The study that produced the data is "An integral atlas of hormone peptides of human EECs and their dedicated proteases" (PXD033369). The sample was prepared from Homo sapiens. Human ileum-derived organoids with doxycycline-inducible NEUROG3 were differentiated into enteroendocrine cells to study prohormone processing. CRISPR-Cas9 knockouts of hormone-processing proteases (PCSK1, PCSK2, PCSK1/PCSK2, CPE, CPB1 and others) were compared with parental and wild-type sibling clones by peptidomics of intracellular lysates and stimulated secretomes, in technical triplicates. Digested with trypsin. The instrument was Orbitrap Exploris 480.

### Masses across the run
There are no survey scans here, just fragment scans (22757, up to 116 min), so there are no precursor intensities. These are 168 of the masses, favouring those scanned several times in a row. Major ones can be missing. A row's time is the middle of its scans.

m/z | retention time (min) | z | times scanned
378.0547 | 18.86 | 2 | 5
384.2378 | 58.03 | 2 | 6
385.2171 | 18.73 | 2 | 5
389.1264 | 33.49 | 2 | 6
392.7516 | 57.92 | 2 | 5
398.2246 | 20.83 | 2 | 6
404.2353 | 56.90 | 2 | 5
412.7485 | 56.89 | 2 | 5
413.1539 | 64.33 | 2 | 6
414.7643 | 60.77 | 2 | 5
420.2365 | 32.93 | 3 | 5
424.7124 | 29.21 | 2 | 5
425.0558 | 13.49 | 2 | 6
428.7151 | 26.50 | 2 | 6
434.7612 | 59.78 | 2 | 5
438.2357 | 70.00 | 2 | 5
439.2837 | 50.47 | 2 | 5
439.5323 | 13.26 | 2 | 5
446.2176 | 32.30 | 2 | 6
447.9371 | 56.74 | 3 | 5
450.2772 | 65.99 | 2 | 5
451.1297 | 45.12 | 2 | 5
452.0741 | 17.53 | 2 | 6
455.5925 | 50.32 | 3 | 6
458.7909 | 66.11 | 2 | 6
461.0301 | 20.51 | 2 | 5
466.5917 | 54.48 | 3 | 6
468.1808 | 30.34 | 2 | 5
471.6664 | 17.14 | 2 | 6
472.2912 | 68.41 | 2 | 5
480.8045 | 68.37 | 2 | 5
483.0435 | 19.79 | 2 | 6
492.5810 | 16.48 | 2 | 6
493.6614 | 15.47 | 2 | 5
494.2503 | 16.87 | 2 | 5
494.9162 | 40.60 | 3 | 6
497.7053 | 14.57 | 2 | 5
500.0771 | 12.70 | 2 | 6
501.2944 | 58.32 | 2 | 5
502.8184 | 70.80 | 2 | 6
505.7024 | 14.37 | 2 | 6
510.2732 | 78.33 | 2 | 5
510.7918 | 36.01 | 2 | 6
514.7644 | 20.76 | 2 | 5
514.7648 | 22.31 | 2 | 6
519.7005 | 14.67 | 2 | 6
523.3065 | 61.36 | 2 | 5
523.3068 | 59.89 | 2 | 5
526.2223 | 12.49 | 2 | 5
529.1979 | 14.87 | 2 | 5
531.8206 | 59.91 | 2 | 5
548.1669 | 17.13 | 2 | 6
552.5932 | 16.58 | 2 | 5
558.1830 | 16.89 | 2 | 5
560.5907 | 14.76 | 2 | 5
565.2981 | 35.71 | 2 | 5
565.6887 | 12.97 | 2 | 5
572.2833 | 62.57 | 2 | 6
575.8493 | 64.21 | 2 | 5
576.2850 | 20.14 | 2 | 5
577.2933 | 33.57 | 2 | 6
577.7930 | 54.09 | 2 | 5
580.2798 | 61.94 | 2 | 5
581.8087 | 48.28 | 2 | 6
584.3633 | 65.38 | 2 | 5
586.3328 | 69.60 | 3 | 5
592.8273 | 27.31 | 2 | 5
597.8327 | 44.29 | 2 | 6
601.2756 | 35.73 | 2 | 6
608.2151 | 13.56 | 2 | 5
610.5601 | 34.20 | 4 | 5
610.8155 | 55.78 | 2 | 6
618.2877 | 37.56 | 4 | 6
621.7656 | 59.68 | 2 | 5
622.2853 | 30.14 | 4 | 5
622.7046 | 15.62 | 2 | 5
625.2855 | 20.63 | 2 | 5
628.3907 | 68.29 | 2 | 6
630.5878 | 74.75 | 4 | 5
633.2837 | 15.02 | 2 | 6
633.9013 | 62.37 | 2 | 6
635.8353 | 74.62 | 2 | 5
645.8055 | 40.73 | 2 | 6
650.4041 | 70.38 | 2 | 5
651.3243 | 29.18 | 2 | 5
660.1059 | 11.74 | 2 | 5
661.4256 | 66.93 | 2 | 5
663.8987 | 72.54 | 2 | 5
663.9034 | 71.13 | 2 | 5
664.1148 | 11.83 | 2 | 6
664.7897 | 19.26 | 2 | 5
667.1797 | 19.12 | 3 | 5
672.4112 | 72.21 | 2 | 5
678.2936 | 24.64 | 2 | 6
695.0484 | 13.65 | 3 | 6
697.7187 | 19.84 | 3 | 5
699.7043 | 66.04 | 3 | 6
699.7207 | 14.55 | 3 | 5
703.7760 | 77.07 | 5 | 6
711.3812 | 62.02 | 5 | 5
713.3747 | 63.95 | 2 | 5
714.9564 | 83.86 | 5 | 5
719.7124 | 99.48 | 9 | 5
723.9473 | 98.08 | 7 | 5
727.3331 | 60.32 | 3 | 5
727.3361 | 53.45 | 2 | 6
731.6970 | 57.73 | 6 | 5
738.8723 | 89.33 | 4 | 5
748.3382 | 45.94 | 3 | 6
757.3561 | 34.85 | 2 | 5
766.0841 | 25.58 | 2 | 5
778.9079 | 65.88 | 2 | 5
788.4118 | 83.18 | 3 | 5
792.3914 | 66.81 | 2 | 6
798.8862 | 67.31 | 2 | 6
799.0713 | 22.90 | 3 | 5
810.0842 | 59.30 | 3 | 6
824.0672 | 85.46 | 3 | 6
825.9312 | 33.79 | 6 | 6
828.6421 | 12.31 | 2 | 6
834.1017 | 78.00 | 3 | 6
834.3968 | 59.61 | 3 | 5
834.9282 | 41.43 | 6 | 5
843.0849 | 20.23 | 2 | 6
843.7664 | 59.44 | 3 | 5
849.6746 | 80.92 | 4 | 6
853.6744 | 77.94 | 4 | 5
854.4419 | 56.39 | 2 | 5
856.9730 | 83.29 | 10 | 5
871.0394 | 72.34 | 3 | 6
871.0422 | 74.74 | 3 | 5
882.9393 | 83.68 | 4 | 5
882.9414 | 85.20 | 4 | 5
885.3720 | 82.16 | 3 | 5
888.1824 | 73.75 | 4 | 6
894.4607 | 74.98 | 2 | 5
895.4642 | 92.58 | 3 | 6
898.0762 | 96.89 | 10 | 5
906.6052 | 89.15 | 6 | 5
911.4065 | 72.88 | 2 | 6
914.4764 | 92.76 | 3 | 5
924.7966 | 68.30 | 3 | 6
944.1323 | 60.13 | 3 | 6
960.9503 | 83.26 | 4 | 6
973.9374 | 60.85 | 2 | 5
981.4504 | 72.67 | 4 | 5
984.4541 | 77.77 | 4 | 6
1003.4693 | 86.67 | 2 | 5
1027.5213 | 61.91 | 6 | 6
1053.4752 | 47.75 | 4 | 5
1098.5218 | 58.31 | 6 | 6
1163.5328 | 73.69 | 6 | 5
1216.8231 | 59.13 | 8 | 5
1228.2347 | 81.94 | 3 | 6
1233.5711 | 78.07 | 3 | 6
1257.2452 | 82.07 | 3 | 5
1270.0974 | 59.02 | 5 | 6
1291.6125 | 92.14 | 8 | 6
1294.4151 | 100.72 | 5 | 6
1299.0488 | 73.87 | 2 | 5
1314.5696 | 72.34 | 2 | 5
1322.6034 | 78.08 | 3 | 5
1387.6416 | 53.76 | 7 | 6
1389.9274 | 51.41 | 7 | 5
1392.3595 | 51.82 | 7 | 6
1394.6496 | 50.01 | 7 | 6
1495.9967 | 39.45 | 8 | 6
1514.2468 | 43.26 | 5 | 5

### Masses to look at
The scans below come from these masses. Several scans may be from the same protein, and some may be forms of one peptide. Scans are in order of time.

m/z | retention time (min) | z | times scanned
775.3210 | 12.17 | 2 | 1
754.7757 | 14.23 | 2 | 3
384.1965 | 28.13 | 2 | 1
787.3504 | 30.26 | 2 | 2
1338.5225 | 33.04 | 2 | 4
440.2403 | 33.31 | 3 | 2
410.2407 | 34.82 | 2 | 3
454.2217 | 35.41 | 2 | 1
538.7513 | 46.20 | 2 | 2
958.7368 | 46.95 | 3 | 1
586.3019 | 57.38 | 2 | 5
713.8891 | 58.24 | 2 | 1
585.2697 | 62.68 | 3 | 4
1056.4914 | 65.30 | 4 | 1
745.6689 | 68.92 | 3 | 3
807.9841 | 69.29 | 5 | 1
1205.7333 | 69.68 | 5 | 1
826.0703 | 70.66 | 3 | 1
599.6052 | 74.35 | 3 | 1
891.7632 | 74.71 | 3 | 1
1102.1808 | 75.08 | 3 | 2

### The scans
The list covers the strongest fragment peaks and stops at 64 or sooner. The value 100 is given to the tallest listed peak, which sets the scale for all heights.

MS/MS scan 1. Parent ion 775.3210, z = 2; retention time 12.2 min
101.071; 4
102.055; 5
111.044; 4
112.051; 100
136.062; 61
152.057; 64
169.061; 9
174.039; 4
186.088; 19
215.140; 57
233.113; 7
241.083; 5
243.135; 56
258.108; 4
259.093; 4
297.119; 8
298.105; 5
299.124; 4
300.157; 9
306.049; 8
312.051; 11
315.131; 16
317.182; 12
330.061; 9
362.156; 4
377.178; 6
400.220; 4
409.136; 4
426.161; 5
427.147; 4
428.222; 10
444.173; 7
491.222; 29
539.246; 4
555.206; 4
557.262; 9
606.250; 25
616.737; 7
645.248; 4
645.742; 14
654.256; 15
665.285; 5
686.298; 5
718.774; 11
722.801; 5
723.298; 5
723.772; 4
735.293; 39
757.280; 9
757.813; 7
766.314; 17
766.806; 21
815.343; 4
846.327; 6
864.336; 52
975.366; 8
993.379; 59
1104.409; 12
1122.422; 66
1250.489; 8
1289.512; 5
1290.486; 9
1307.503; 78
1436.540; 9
ID: LEGQEEEEDNRDS (confident)
Ions assigned: 1307.503 (y11), 1122.422 (y9), 993.379 (y8), 215.140 (a2), 243.135 (b2), 864.336 (y7), 735.293 (y6), 491.222 (y4), 606.250 (y5), 766.806 (p-NH3++), 186.088 (int(GQ)), 766.314 (p-H2O++), 315.131 (int(EGQ)), 654.256 (y11++), 645.742 (y11-NH3++), 1104.409 (y9-H2O), 718.774 (y12++), 1436.540 (y12), 557.262 (b5), 300.157 (b3), 1290.486 (y11-NH3), 297.119 (int(EGQ-H2O)), 1250.489 (y10), 975.366 (y8-H2O), 616.737 (y10-H2O++), 444.173 (int(EGQE)), 377.178 (y3), 846.327 (y7-H2O), 723.298 (b12++ isotope), 241.083 (int(EE-H2O)), 102.055 (immonium E), 722.801 (b12++), 665.285 (b11++), 686.298 (b6), 259.093 (int(EE)), 101.071 (immonium Q), 258.108 (int(QE)), 645.248 (y11-H2O++), 815.343 (b7), 539.246 (b5-H2O)

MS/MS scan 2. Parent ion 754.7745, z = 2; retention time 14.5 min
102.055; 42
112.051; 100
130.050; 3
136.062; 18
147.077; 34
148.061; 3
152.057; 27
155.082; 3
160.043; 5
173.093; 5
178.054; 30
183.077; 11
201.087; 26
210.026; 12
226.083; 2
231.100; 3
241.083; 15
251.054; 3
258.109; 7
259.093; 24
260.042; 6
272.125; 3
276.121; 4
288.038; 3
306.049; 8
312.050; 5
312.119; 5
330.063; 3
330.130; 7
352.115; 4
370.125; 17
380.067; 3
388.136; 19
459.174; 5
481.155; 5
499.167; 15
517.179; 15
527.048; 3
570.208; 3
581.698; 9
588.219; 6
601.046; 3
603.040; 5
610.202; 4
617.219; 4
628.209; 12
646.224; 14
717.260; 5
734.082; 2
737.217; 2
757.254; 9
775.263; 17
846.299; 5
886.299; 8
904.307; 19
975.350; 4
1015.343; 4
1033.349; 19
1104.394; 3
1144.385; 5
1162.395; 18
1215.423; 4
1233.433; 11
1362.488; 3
ID: EEEEEEEEEAEAG (confident)
Ions assigned: 102.055 (a1), 147.077 (y2), 201.087 (int(EA)), 259.093 (b2), 388.136 (b3), 904.307 (b7), 1033.349 (b8), 1162.395 (b9), 775.263 (b6), 370.125 (b3-H2O), 517.179 (b4), 241.083 (b2-H2O), 499.167 (b4-H2O), 646.224 (b5), 628.209 (b5-H2O), 1233.433 (b10), 183.077 (int(EA-H2O)), 757.254 (b6-H2O), 886.299 (b7-H2O), 258.109 (y3-H2O), 330.130 (int(EEA)), 312.119 (int(EEA-H2O)), 173.093 (int(EA-CO)), 459.174 (int(EEEA)), 1144.385 (b9-H2O), 1015.343 (b8-H2O), 1215.423 (b10-H2O), 276.121 (y3), 272.125 (int(AEA)), 231.100 (a2)

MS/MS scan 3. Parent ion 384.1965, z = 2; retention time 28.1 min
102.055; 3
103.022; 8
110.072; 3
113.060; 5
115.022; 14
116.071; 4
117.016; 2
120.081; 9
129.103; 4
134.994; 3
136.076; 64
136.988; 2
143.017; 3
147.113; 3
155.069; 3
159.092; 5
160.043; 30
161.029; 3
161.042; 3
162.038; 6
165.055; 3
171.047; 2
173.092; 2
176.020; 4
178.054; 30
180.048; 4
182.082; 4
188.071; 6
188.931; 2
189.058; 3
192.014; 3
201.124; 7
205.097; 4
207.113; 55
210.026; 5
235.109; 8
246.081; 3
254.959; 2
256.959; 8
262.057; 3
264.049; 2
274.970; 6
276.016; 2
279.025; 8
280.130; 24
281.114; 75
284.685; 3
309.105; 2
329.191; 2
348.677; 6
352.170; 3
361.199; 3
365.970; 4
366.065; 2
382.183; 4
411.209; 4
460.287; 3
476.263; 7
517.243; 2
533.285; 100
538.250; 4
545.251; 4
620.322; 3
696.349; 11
ID: AYGFRGP (confident)
Ions assigned: 533.285 (y5), 136.076 (immonium Y), 207.113 (a2), 696.349 (y6), 120.081 (immonium F), 235.109 (b2), 476.263 (y4), 348.677 (y6++), 116.071 (y1), 205.097 (int(GF)), 361.199 (int(GFR)), 173.092 (y2), 329.191 (y3)

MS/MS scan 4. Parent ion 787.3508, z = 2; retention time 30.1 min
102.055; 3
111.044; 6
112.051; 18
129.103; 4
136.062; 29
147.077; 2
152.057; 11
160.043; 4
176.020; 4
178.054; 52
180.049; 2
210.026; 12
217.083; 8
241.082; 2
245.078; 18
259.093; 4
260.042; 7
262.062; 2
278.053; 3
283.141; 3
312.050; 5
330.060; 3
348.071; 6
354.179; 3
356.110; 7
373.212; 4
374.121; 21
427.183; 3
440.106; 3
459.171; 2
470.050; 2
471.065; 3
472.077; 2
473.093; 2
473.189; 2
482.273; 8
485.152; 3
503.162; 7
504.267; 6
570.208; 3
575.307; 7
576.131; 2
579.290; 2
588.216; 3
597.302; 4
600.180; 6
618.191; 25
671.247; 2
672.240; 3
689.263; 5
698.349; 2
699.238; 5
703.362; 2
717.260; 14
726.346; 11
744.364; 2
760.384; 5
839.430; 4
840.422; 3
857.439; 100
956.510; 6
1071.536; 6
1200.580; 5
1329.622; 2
ID: DEEEDVPGQAKDEL (confident)
Ions assigned: 857.439 (y8), 618.191 (b5), 374.121 (b3), 245.078 (b2), 717.260 (b6), 217.083 (a2), 482.273 (int(PGQAK)), 575.307 (y5), 503.162 (b4), 356.110 (b3-H2O), 504.267 (y4), 600.180 (b5-H2O), 956.510 (y9), 1071.536 (y10), 760.384 (y7), 1200.580 (y11), 689.263 (a6), 597.302 (int(PGQAKD)), 259.093 (int(EE)), 839.430 (y8-H2O), 354.179 (int(PGQA)), 283.141 (int(PGQ)), 485.152 (b4-H2O), 102.055 (immonium E), 1329.622 (y12), 241.082 (int(EE-H2O)), 703.362 (y6), 473.189 (int(EEDV))

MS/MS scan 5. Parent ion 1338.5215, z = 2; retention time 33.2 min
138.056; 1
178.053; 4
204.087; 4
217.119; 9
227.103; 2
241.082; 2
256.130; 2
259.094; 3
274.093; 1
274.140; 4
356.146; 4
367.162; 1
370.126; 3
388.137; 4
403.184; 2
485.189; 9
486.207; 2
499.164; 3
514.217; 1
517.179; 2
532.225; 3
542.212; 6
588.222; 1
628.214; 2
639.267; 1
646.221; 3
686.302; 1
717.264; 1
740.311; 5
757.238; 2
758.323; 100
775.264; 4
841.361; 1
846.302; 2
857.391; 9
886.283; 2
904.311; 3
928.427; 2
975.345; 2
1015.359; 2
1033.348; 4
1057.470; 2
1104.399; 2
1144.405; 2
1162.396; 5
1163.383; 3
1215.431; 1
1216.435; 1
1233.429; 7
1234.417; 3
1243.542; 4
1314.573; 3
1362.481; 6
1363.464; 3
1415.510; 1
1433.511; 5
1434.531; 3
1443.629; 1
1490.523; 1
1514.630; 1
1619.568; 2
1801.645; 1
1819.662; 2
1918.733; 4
Relative to scan 2, the neutral mass is about 1167.49 Da heavier. Shared peaks include that scan's b3, b4, b5, b6, b7, b8, b9 and b10. Shifted by that mass: scan 2's y2 to 1314.573 (y13 here), y3 to 1443.629 (y14 here).
ID: EEEEEEEEEAEAGEEAVPEEEGPT (confident)
Ions assigned: 758.323 (y7), 857.391 (y8), 485.189 (int(PEEE)), 217.119 (y2), 1233.429 (b10), 1362.481 (b11), 542.212 (int(PEEEG)), 740.311 (y7-H2O), 1162.396 (b9), 1433.511 (b12), 356.146 (int(PEE)), 274.140 (y3), 775.264 (b6), 1243.542 (y12), 1033.348 (b8), 1918.733 (b17), 388.137 (b3), 904.311 (b7), 1314.573 (y13), 646.221 (b5), 259.094 (b2), 532.225 (y5), 499.164 (b4-H2O), 370.126 (b3-H2O), 1057.470 (y10), 628.214 (b5-H2O), 403.184 (y4), 256.130 (y3-H2O), 517.179 (b4), 1819.662 (b16), 227.103 (int(PE)), 928.427 (y9), 241.082 (b2-H2O), 1619.568 (b14), 1216.435 (b10-H2O isotope), 1215.431 (b10-H2O), 1443.629 (y14), 1801.645 (b16-H2O), 514.217 (y5-H2O), 1415.510 (b12-H2O), 639.267 (int(PEEEGP)), 1490.523 (b13)

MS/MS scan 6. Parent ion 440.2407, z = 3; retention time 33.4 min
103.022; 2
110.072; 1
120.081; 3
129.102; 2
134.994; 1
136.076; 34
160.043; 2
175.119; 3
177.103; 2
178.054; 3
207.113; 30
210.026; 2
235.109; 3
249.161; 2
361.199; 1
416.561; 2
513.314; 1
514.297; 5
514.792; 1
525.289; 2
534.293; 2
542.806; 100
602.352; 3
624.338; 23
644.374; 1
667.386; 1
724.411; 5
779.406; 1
Against scan 3, the neutral mass is about 551.32 Da heavier. Recurring here: scan 3's b2. Shifted by that mass, divided by the ion's charge: scan 3's y1 to 667.386 (y6 here), y2 to 724.411 (y7 here), y6++ to 624.338 (y11++ here).
ID: AYGFRGPGPQLR (confident)
Ions assigned: 542.806 (y10++), 136.076 (immonium Y), 207.113 (a2), 624.338 (y11++), 514.297 (y9++), 724.411 (y7), 120.081 (immonium F), 235.109 (b2), 175.119 (y1), 534.293 (y10-NH3++), 416.561 (y11+++), 361.199 (int(GFR)), 513.314 (y4), 667.386 (y6)

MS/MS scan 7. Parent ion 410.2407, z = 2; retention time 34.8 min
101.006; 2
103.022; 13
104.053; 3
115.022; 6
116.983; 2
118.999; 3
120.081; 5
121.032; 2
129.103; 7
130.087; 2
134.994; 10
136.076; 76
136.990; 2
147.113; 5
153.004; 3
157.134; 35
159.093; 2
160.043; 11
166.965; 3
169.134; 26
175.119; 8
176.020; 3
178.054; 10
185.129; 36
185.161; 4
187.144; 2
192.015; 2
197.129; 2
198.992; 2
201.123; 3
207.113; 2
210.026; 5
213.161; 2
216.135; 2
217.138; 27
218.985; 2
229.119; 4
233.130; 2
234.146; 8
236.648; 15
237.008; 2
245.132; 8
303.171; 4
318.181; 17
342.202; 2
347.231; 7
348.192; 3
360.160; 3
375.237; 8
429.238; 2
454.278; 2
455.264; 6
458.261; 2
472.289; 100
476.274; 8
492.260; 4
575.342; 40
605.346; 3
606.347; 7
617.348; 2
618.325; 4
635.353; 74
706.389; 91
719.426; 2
ID: IAYPSLR (confident)
Ions assigned: 472.289 (y4), 706.389 (y6), 136.076 (immonium Y), 635.353 (y5), 185.129 (b2), 157.134 (a2), 318.181 (y5++), 236.648 (y4++), 175.119 (y1), 375.237 (y3), 455.264 (y4-NH3), 618.325 (y5-NH3), 201.123 (int(SL)), 348.192 (b3), 454.278 (y4-H2O), 617.348 (y5-H2O)

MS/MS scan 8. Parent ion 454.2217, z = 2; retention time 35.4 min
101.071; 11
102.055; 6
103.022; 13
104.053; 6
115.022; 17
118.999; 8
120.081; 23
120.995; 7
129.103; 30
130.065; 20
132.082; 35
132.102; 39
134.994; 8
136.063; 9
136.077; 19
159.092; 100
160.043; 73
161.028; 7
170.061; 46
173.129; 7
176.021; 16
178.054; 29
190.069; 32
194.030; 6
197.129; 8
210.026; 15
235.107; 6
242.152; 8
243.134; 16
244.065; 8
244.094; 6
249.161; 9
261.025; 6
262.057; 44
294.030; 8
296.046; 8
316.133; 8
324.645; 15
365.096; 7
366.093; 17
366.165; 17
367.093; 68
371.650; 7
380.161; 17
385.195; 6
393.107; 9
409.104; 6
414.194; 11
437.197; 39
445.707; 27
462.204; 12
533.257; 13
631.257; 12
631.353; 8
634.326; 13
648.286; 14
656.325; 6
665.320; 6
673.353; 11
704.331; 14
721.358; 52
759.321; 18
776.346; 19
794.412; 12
ID: WSKMDQL (confident)
Ions assigned: 159.092 (immonium W), 721.358 (y6), 132.102 (y1), 445.707 (p-NH3++), 776.346 (b6), 759.321 (b6-NH3), 380.161 (b6-NH3++), 243.134 (y2-NH3), 324.645 (b5++), 648.286 (b5), 704.331 (y6-NH3), 634.326 (y5), 533.257 (b4), 462.204 (int(SKMD)), 631.257 (b5-NH3), 101.071 (immonium Q), 316.133 (b5-NH3++), 242.152 (y2-H2O), 104.053 (immonium M)

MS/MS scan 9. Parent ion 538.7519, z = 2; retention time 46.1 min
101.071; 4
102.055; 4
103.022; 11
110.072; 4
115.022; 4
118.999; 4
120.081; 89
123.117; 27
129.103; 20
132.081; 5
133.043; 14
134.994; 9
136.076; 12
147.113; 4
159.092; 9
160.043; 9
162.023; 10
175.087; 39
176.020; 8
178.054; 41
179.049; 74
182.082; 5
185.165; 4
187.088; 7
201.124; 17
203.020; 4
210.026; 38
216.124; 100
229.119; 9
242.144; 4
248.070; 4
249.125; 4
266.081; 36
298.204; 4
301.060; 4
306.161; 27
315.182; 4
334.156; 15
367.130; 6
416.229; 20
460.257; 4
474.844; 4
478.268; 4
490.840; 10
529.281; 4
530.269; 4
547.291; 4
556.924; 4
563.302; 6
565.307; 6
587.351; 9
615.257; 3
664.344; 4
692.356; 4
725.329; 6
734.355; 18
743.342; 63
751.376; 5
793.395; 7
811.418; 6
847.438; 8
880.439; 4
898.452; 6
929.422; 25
ID: FWKTFTSC[Carbamidomethyl] (confident)
Ions assigned: 120.081 (immonium F), 179.049 (y1), 743.342 (y6), 266.081 (y2), 306.161 (a2), 929.422 (y7), 416.229 (int(WKT)), 334.156 (b2), 133.043 (immonium C(cam)), 159.092 (immonium W), 367.130 (y3), 811.418 (b6), 725.329 (y6-H2O), 563.302 (b4), 898.452 (b7), 315.182 (int(WK)), 692.356 (b5-H2O), 880.439 (b7-H2O), 249.125 (int(TF)), 478.268 (int(KTFT)), 248.070 (y2-H2O)

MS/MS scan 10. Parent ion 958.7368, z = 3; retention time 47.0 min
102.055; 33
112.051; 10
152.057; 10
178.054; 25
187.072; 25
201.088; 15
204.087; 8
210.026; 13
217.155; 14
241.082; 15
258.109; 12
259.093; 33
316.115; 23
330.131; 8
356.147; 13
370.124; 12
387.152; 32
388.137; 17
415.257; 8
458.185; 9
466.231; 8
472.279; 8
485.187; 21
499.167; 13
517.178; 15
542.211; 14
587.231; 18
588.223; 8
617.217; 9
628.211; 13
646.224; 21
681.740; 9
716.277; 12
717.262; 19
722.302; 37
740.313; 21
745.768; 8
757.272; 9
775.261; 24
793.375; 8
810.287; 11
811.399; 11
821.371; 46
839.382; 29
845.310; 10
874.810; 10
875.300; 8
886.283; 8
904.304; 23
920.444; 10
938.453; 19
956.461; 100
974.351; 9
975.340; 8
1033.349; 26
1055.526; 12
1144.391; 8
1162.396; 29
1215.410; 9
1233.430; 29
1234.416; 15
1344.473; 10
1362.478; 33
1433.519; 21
Compared with scan 5, this peptide measures about 198.16 Da heavier. The peaks in common include that scan's b5, b6, b7, b8, b9, b10, b11 and b12. Moved by the same mass: that scan's y7 to 956.461 (y9 here).
ID: EEEEEEEEEAEAGEEAVPEEEGPTVV (confident)
Ions assigned: 956.461 (y9), 1362.478 (b11), 259.093 (b2), 102.055 (a1), 387.152 (int(EAGE)), 1233.430 (b10), 1162.396 (b9), 1033.349 (b8), 187.072 (int(GE)), 775.261 (b6), 904.304 (b7), 316.115 (int(GEE)), 485.187 (int(PEEE)), 1433.519 (b12), 646.224 (b5), 938.453 (y9-H2O), 388.137 (b3), 241.082 (b2-H2O), 201.088 (int(EA)), 517.178 (b4), 542.211 (int(PEEEG)), 217.155 (y2), 356.147 (int(PEE)), 628.211 (b5-H2O), 499.167 (b4-H2O), 370.124 (b3-H2O), 258.109 (int(EAG)), 1055.526 (y10), 1344.473 (b11-H2O), 1215.410 (b10-H2O), 472.279 (y5), 1144.391 (b9-H2O), 415.257 (y4), 330.131 (int(EEA))

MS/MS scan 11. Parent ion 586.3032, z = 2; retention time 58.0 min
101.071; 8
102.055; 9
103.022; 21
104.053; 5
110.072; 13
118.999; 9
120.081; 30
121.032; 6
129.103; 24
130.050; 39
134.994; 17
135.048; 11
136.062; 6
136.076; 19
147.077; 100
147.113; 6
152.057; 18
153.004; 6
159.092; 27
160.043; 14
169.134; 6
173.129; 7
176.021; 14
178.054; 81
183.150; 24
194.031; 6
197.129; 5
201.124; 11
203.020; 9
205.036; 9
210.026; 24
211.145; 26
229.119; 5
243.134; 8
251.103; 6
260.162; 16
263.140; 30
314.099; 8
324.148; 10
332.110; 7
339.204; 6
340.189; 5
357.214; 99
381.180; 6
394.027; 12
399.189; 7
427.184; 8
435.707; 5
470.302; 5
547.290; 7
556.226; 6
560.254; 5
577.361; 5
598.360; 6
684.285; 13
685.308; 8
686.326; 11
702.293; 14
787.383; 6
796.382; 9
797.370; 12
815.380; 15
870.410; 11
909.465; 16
ID: EDSLEAGLPLQ (confident)
Ions assigned: 147.077 (y1), 357.214 (y3), 130.050 (y1-NH3), 260.162 (y2), 815.380 (b8), 702.293 (b7), 684.285 (b7-H2O), 797.370 (b8-H2O), 102.055 (a1), 427.184 (b4-H2O), 101.071 (immonium Q), 314.099 (b3-H2O), 243.134 (y2-NH3), 332.110 (b3), 556.226 (b5-H2O), 339.204 (y3-H2O), 787.383 (a8), 598.360 (y6), 470.302 (y4), 340.189 (y3-NH3)

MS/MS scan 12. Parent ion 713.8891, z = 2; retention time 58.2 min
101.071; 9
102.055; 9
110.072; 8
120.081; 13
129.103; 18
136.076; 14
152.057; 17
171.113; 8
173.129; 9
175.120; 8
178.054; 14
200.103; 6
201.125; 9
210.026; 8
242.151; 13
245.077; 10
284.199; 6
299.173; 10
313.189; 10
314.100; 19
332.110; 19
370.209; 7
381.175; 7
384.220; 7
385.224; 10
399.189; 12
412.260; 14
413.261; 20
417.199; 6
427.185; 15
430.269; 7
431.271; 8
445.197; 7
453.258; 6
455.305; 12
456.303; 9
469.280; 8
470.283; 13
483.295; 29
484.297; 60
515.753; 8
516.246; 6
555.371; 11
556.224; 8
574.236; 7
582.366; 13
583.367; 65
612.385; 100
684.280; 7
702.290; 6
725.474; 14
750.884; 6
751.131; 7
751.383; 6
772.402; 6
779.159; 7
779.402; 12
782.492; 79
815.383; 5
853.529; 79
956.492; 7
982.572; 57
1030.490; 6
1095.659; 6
Compared with scan 11, this peptide measures about 255.17 Da heavier. Recurring here: scan 11's b3, b7 and b8. Shifted by that mass: that scan's y3 to 612.385 (y5 here), y4 to 725.474 (y6 here), y6 to 853.529 (y8 here).
ID: EDSLEAGLPLQVR (confident)
Ions assigned: 612.385 (y5), 782.492 (y7), 853.529 (y8), 982.572 (y9), 332.110 (b3), 314.100 (b3-H2O), 427.185 (b4-H2O), 725.474 (y6), 242.151 (int(LQ)), 245.077 (b2), 385.224 (y3-NH3), 102.055 (a1), 201.125 (int(SL)), 173.129 (int(SL-CO)), 101.071 (immonium Q), 556.224 (b5-H2O), 175.120 (y1), 171.113 (int(GL)), 574.236 (b5), 684.280 (b7-H2O), 445.197 (b4), 1095.659 (y10), 702.290 (b7), 417.199 (a4), 815.383 (b8)

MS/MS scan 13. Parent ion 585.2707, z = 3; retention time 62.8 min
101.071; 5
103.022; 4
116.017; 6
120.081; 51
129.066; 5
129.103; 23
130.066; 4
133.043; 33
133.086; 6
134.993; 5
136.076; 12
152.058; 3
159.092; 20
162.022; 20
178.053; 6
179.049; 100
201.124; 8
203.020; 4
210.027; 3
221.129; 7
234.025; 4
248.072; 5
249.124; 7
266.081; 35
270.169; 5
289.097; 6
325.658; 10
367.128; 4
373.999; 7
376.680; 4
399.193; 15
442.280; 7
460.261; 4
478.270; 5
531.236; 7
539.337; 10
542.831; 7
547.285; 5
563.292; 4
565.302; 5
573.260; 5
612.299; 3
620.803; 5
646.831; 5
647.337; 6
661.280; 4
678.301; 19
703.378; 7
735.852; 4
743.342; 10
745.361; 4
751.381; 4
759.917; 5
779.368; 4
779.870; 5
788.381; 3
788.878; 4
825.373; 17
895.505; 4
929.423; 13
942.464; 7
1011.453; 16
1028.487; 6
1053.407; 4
Relative to scan 9, the neutral mass is about 677.30 Da heavier. Shared peaks include that scan's y1, y2, y3, y6 and y7. Shifted by that mass: scan 9's b2 to 1011.453 (b8 here).
ID: AGC[Carbamidomethyl]KNFFWKTFTSC[Carbamidomethyl] (confident)
Ions assigned: 179.049 (y1), 120.081 (immonium F), 266.081 (y2), 133.043 (immonium C(cam)), 159.092 (immonium W), 678.301 (b6), 825.373 (b7), 1011.453 (b8), 929.423 (y7), 743.342 (y6), 221.129 (int(TF-CO)), 531.236 (b5), 249.124 (int(TF)), 289.097 (b3), 101.071 (a2), 248.072 (y2-H2O), 620.803 (b10++), 779.870 (b13-NH3++), 129.066 (b2), 478.270 (int(KTFT)), 788.878 (b13++ isotope), 367.128 (y3), 661.280 (b6-NH3), 735.852 (b12-H2O++), 779.368 (b13-H2O++), 788.381 (b13++)

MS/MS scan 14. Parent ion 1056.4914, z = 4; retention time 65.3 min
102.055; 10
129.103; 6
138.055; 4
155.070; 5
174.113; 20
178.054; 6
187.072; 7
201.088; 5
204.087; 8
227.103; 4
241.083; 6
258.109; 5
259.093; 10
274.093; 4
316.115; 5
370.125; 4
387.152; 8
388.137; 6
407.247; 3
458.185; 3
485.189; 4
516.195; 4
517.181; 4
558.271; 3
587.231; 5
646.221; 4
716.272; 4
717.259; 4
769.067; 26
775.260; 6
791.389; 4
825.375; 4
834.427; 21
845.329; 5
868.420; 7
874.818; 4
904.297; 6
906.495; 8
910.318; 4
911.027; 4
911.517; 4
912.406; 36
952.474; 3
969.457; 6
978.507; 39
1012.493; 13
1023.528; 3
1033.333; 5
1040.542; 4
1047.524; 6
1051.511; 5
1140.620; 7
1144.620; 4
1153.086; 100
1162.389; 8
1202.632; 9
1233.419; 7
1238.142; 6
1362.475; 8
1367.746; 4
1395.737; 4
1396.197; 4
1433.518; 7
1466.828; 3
Against scan 10, the neutral mass is about 1348.75 Da heavier. The peaks in common include scan 10's b5, b6, b7, b8, b9, b10, b11 and b12.
ID: EEEEEEEEEAEAGEEAVPEEEGPTVVLNPHPSLGYKEI (probable)
Ions assigned: 1153.086 (y21++), 769.067 (y21+++), 102.055 (a1), 259.093 (b2), 1202.632 (y22++), 1362.475 (b11), 387.152 (int(EAGE)), 1162.389 (b9), 906.495 (y8), 1140.620 (y10), 1433.518 (b12), 1233.419 (b10), 187.072 (int(GE)), 388.137 (b3), 1238.142 (y23++), 904.297 (b7), 775.260 (b6), 241.083 (b2-H2O), 1033.333 (b8), 201.088 (int(EA)), 316.115 (int(GEE)), 258.109 (int(EAG)), 646.221 (b5), 485.189 (int(PEEE)), 517.181 (b4), 1367.746 (y12), 370.125 (b3-H2O), 227.103 (int(PE)), 1466.828 (y13)

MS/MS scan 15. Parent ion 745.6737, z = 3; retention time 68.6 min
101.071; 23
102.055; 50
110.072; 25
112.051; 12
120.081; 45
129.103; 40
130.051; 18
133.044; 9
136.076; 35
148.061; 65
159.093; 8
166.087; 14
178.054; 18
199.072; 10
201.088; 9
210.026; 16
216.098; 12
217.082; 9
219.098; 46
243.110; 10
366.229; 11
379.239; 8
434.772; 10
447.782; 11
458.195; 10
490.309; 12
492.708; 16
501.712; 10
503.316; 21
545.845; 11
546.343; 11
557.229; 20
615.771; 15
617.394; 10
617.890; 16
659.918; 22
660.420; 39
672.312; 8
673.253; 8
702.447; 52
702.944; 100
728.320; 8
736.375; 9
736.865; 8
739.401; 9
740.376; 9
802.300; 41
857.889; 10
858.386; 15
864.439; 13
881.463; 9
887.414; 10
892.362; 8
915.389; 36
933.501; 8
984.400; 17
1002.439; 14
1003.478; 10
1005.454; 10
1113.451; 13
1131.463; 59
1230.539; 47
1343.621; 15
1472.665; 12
ID: HSGFEDELSEVLENQSSQAE (confident)
Ions assigned: 148.061 (y1), 1131.463 (b10), 102.055 (immonium E), 1230.539 (b11), 219.098 (y2), 120.081 (immonium F), 802.300 (b7), 915.389 (b8), 110.072 (immonium H), 101.071 (immonium Q), 557.229 (b10-H2O++), 130.051 (y1-H2O), 984.400 (b9-H2O), 492.708 (b9-H2O++), 1343.621 (b12), 858.386 (b15++ isotope), 615.771 (b11++), 1113.451 (b10-H2O), 216.098 (int(QS)), 1472.665 (b13), 1005.454 (y9), 199.072 (int(SE-H2O)), 857.889 (b15++), 243.110 (int(NQ)), 458.195 (b8++), 501.712 (b9++), 201.088 (y2-H2O), 217.082 (int(SE)), 672.312 (b12++), 673.253 (b6), 892.362 (y8)

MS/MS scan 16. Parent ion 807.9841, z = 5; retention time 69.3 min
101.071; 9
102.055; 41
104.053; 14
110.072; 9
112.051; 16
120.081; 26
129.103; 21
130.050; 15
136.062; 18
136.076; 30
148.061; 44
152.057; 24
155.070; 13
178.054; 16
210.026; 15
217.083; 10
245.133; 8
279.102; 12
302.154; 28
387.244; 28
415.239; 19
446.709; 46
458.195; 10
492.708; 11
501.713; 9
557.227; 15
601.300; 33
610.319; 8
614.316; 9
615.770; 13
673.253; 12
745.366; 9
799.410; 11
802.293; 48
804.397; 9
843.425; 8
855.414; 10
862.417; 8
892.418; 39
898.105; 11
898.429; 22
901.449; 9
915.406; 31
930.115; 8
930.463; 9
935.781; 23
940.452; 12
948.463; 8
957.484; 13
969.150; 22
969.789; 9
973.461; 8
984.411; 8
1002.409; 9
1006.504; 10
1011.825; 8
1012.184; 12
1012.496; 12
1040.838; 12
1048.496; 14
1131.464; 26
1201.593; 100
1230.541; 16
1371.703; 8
ID: HSGFEDELSEVLENQSSQAELKEAVEEPSSKDVMEK selected as M+1 (possible) or HSGFEDELSEVLEN[Deamidated]QSSQAELKEAVEEPSSKDVMEK (unlikely)
The 1 Da shift has two readings: isotope or deamidation.
Ions assigned for the leading candidate: 802.293 (b7), 102.055 (immonium E), 1131.464 (b10), 120.081 (immonium F), 935.781 (y25+++), 129.103 (y1-H2O), 1230.541 (b11), 557.227 (b10-H2O++), 104.053 (immonium M), 615.770 (b11++), 1040.838 (y28+++), 673.253 (b6), 492.708 (b9-H2O++), 898.105 (y24+++), 458.195 (b8++), 745.366 (y20+++), 901.449 (y16-NH3++), 614.316 (int(PSSKDV)), 110.072 (immonium H), 501.713 (b9++), 1002.409 (b9), 101.071 (immonium Q), 1011.825 (y27+++), 984.411 (b9-H2O)

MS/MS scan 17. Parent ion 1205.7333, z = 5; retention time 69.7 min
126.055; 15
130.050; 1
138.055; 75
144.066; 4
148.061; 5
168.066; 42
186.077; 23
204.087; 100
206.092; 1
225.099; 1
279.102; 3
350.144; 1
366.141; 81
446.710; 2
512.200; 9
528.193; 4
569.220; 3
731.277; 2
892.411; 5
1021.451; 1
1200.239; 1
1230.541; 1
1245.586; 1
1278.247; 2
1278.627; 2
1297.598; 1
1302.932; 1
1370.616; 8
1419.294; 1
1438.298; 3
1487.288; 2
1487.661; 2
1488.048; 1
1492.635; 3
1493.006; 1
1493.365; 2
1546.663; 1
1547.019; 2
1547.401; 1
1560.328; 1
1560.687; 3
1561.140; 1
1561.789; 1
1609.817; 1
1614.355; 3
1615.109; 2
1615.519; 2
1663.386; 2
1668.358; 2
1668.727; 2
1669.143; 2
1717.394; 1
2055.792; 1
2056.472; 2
ID: no peptide assigned

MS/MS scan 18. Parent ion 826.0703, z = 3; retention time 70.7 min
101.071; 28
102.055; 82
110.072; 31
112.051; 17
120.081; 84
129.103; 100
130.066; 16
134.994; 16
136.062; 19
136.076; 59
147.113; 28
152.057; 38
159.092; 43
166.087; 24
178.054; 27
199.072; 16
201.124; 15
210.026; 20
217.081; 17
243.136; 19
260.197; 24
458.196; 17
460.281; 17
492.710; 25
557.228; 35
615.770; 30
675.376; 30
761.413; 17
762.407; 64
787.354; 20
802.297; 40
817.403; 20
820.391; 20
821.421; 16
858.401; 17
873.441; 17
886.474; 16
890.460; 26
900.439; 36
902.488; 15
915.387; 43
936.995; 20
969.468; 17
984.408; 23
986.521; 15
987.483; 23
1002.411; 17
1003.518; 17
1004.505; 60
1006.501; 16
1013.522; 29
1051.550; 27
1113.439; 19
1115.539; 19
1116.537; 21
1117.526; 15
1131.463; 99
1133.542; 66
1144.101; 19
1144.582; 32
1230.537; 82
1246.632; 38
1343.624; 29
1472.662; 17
Compared with scan 15, the neutral mass is about 241.19 Da heavier. The peaks in common include that scan's b7, b8, b8++, b10, b11, b11++, b12 and b13. Shifted by that mass: scan 15's y2 to 460.281 (y4 here), y8 to 1133.542 (y10 here), y9 to 1246.632 (y11 here).
ID: HSGFEDELSEVLENQSSQAELK (probable)
Ions assigned: 129.103 (y1-H2O), 1131.463 (b10), 120.081 (immonium F), 102.055 (immonium E), 1230.537 (b11), 1133.542 (y10), 762.407 (y7), 1004.505 (y9), 915.387 (b8), 802.297 (b7), 1246.632 (y11), 557.228 (b10-H2O++), 110.072 (immonium H), 615.770 (b11++), 675.376 (y6), 1343.624 (b12), 147.113 (y1), 101.071 (immonium Q), 890.460 (y8), 492.710 (b9-H2O++), 260.197 (y2), 987.483 (y9-NH3), 984.408 (b9-H2O), 1116.537 (y10-NH3), 820.391 (p-NH3+++), 243.136 (int(EL)), 1113.439 (b10-H2O), 1115.539 (y10-H2O), 1002.411 (b9), 460.281 (y4), 873.441 (y8-NH3), 1472.662 (b13), 458.196 (b8++), 217.081 (int(SE)), 199.072 (int(SE-H2O)), 201.124 (int(LS)), 1117.526 (y20-H2O++)

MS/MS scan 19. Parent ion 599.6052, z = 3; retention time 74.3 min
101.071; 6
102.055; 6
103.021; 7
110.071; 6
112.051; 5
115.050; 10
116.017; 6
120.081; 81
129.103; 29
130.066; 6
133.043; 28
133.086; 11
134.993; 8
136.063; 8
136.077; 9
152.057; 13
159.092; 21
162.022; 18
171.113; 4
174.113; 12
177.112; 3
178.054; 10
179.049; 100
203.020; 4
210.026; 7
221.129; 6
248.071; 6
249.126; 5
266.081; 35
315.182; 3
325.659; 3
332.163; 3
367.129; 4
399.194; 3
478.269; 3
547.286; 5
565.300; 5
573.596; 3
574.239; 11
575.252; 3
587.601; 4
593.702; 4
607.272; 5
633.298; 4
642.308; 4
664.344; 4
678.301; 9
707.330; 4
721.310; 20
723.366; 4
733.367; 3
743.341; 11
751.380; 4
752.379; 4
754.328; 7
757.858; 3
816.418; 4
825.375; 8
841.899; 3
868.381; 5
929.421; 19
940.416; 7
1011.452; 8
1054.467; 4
Against scan 13, the neutral mass is about 43.00 Da heavier. Recurring here: that scan's y1, y2, y3, y6 and y7. Moved by the same mass, divided by the ion's charge: that scan's b5 to 574.239, b6 to 721.310, b7 to 868.381, b8 to 1054.467, b10++ to 642.308.
ID: [Carbamyl]-AGC[Carbamidomethyl]KNFFWKTFTSC[Carbamidomethyl] (probable)
Ions assigned: 179.049 (y1), 120.081 (immonium F), 266.081 (y2), 133.043 (immonium C(cam)), 159.092 (immonium W), 721.310 (b6), 929.421 (y7), 743.341 (y6), 574.239 (b5), 115.050 (b1), 248.071 (y2-H2O), 221.129 (int(TF-CO)), 868.381 (b7), 249.126 (int(TF)), 642.308 (b10++), 633.298 (b10-H2O++), 367.129 (y3), 707.330 (b11-NH3++), 1054.467 (b8), 478.269 (int(KTFT)), 315.182 (int(WK))

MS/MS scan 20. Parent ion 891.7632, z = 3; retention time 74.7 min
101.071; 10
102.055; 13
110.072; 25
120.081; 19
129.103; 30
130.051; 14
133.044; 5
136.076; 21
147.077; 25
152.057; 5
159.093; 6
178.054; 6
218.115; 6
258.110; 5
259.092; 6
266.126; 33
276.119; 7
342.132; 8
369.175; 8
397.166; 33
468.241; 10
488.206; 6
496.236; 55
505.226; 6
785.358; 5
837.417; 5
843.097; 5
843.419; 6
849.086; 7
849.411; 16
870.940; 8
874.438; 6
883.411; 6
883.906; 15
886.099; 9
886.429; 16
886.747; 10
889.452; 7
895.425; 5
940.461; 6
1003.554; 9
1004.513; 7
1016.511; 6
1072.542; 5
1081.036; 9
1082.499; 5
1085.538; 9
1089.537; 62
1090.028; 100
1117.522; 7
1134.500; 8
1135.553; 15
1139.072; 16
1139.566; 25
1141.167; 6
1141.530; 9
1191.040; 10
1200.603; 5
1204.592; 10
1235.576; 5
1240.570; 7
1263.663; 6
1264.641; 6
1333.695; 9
ID: AGHMVPSDQGDMALKMMRLVTQQE (probable)
Ions assigned: 1089.537 (y19++), 496.236 (b5), 266.126 (b3), 397.166 (b4), 1139.566 (y20++ isotope), 110.072 (immonium H), 886.429 (p-NH3+++ isotope), 1139.072 (y20++), 1135.553 (y9), 130.051 (y1-H2O), 102.055 (immonium E), 1204.592 (y21++), 468.241 (a5), 101.071 (a2), 886.099 (p-NH3+++), 369.175 (a4), 1004.513 (y8), 276.119 (y2), 505.226 (y4), 1263.663 (y10), 259.092 (y2-NH3), 488.206 (y4-NH3), 258.110 (y2-H2O)

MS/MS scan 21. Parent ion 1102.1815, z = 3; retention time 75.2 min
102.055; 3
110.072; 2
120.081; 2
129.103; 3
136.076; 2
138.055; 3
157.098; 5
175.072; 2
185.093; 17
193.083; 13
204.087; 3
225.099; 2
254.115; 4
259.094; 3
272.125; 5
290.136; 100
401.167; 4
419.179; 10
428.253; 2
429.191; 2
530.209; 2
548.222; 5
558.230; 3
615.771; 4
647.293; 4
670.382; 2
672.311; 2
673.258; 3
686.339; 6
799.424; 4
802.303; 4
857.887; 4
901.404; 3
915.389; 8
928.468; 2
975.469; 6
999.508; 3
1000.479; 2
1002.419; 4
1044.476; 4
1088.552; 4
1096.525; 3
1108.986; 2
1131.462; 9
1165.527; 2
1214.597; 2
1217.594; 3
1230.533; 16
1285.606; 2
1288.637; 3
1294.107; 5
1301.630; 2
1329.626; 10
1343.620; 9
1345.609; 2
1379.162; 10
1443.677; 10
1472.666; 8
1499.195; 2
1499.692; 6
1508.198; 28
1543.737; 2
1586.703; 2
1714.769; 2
Against scan 18, this peptide measures about 828.33 Da heavier. The peaks in common include that scan's b7, b8, b9, b10, b11, b11++, b12 and b13. Shifted by that mass: scan 18's y1 to 975.469 (y9 here), y2 to 1088.552 (y10 here), y4 to 1288.637 (y12 here).
ID: HSGFEDELSEVLENQSSQAELKEAVEEPSS (confident)
Ions assigned: 290.136 (y3), 1508.198 (b27++), 185.093 (int(PS)), 1230.533 (b11), 193.083 (y2), 419.179 (y4), 1379.162 (b25++), 1443.677 (b26++), 1329.626 (b24++), 1343.620 (b12), 1131.462 (b10), 915.389 (b8), 1472.666 (b13), 1499.692 (b27-NH3++), 975.469 (y9), 157.098 (int(PS-CO)), 548.222 (y5), 1294.107 (b23++), 272.125 (y3-H2O), 1044.476 (b19++), 615.771 (b11++), 401.167 (y4-H2O), 857.887 (b15++), 647.293 (y6), 802.303 (b7), 1088.552 (y10), 1002.419 (b9), 558.230 (b5), 1288.637 (y12), 259.094 (int(EE)), 673.258 (b6), 102.055 (immonium E), 901.404 (b16++), 1217.594 (y11), 1586.703 (b14), 225.099 (b2), 110.072 (immonium H), 530.209 (y5-H2O), 120.081 (immonium F), 1499.195 (b27-H2O++), 1108.986 (b20++), 672.311 (b12++), 1714.769 (b15), 429.191 (b4), 175.072 (y2-H2O), 428.253 (int(KEAV)), 1165.527 (b21++)

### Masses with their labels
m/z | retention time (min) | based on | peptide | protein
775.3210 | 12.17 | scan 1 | LEGQEEEEDNRDS | CHGA
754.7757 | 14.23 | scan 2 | EEEEEEEEEAEAG | CHGA
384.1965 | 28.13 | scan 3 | AYGFRGP | CHGA
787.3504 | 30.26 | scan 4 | DEEEDVPGQAKDEL | CALR
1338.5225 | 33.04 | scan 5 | EEEEEEEEEAEAGEEAVPEEEGPT | CHGA
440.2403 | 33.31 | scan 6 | AYGFRGPGPQLR | CHGA
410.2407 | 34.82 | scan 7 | IAYPSLR | MAGEA4
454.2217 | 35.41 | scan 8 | WSKMDQL | CHGA
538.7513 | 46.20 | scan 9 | FWKTFTSC[Carbamidomethyl] | SST
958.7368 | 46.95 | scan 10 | EEEEEEEEEAEAGEEAVPEEEGPTVV | CHGA
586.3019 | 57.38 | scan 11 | EDSLEAGLPLQ | CHGA
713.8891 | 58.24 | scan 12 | EDSLEAGLPLQVR | CHGA
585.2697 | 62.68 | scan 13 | AGC[Carbamidomethyl]KNFFWKTFTSC[Carbamidomethyl] | SST
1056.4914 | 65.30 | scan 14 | EEEEEEEEEAEAGEEAVPEEEGPTVVLNPHPSLGYKEI | CHGA
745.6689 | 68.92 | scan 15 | HSGFEDELSEVLENQSSQAE | CHGA
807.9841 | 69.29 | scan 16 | HSGFEDELSEVLENQSSQAELKEAVEEPSSKDVMEK selected as M+1 (only a guess) | CHGA, if the peptide is right
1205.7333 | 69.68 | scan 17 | unassigned | -
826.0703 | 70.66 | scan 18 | HSGFEDELSEVLENQSSQAELK | CHGA
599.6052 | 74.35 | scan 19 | [Carbamyl]-AGC[Carbamidomethyl]KNFFWKTFTSC[Carbamidomethyl] | SST
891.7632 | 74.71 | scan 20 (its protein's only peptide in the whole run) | AGHMVPSDQGDMALKMMRLVTQQE | SCPEP1 (rests on one peptide)
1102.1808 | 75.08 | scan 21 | HSGFEDELSEVLENQSSQAELKEAVEEPSS | CHGA

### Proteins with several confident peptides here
- Scans 1, 2, 3, 5, 6, 8, 10, 11, 12, 14, 15, 18 and 21: 13 peptides of Chromogranin-A (CHGA, P10645). These scans cover residues 97-126, 228-265, 342-348, 358-370, 380-391 and 400-412 of its 457 residues. Scan 16 may belong here too.
- Scans 9, 13 and 19: 2 peptides of Somatostatin (SST, P61278). These scans cover residues 103-116 of its 116 residues.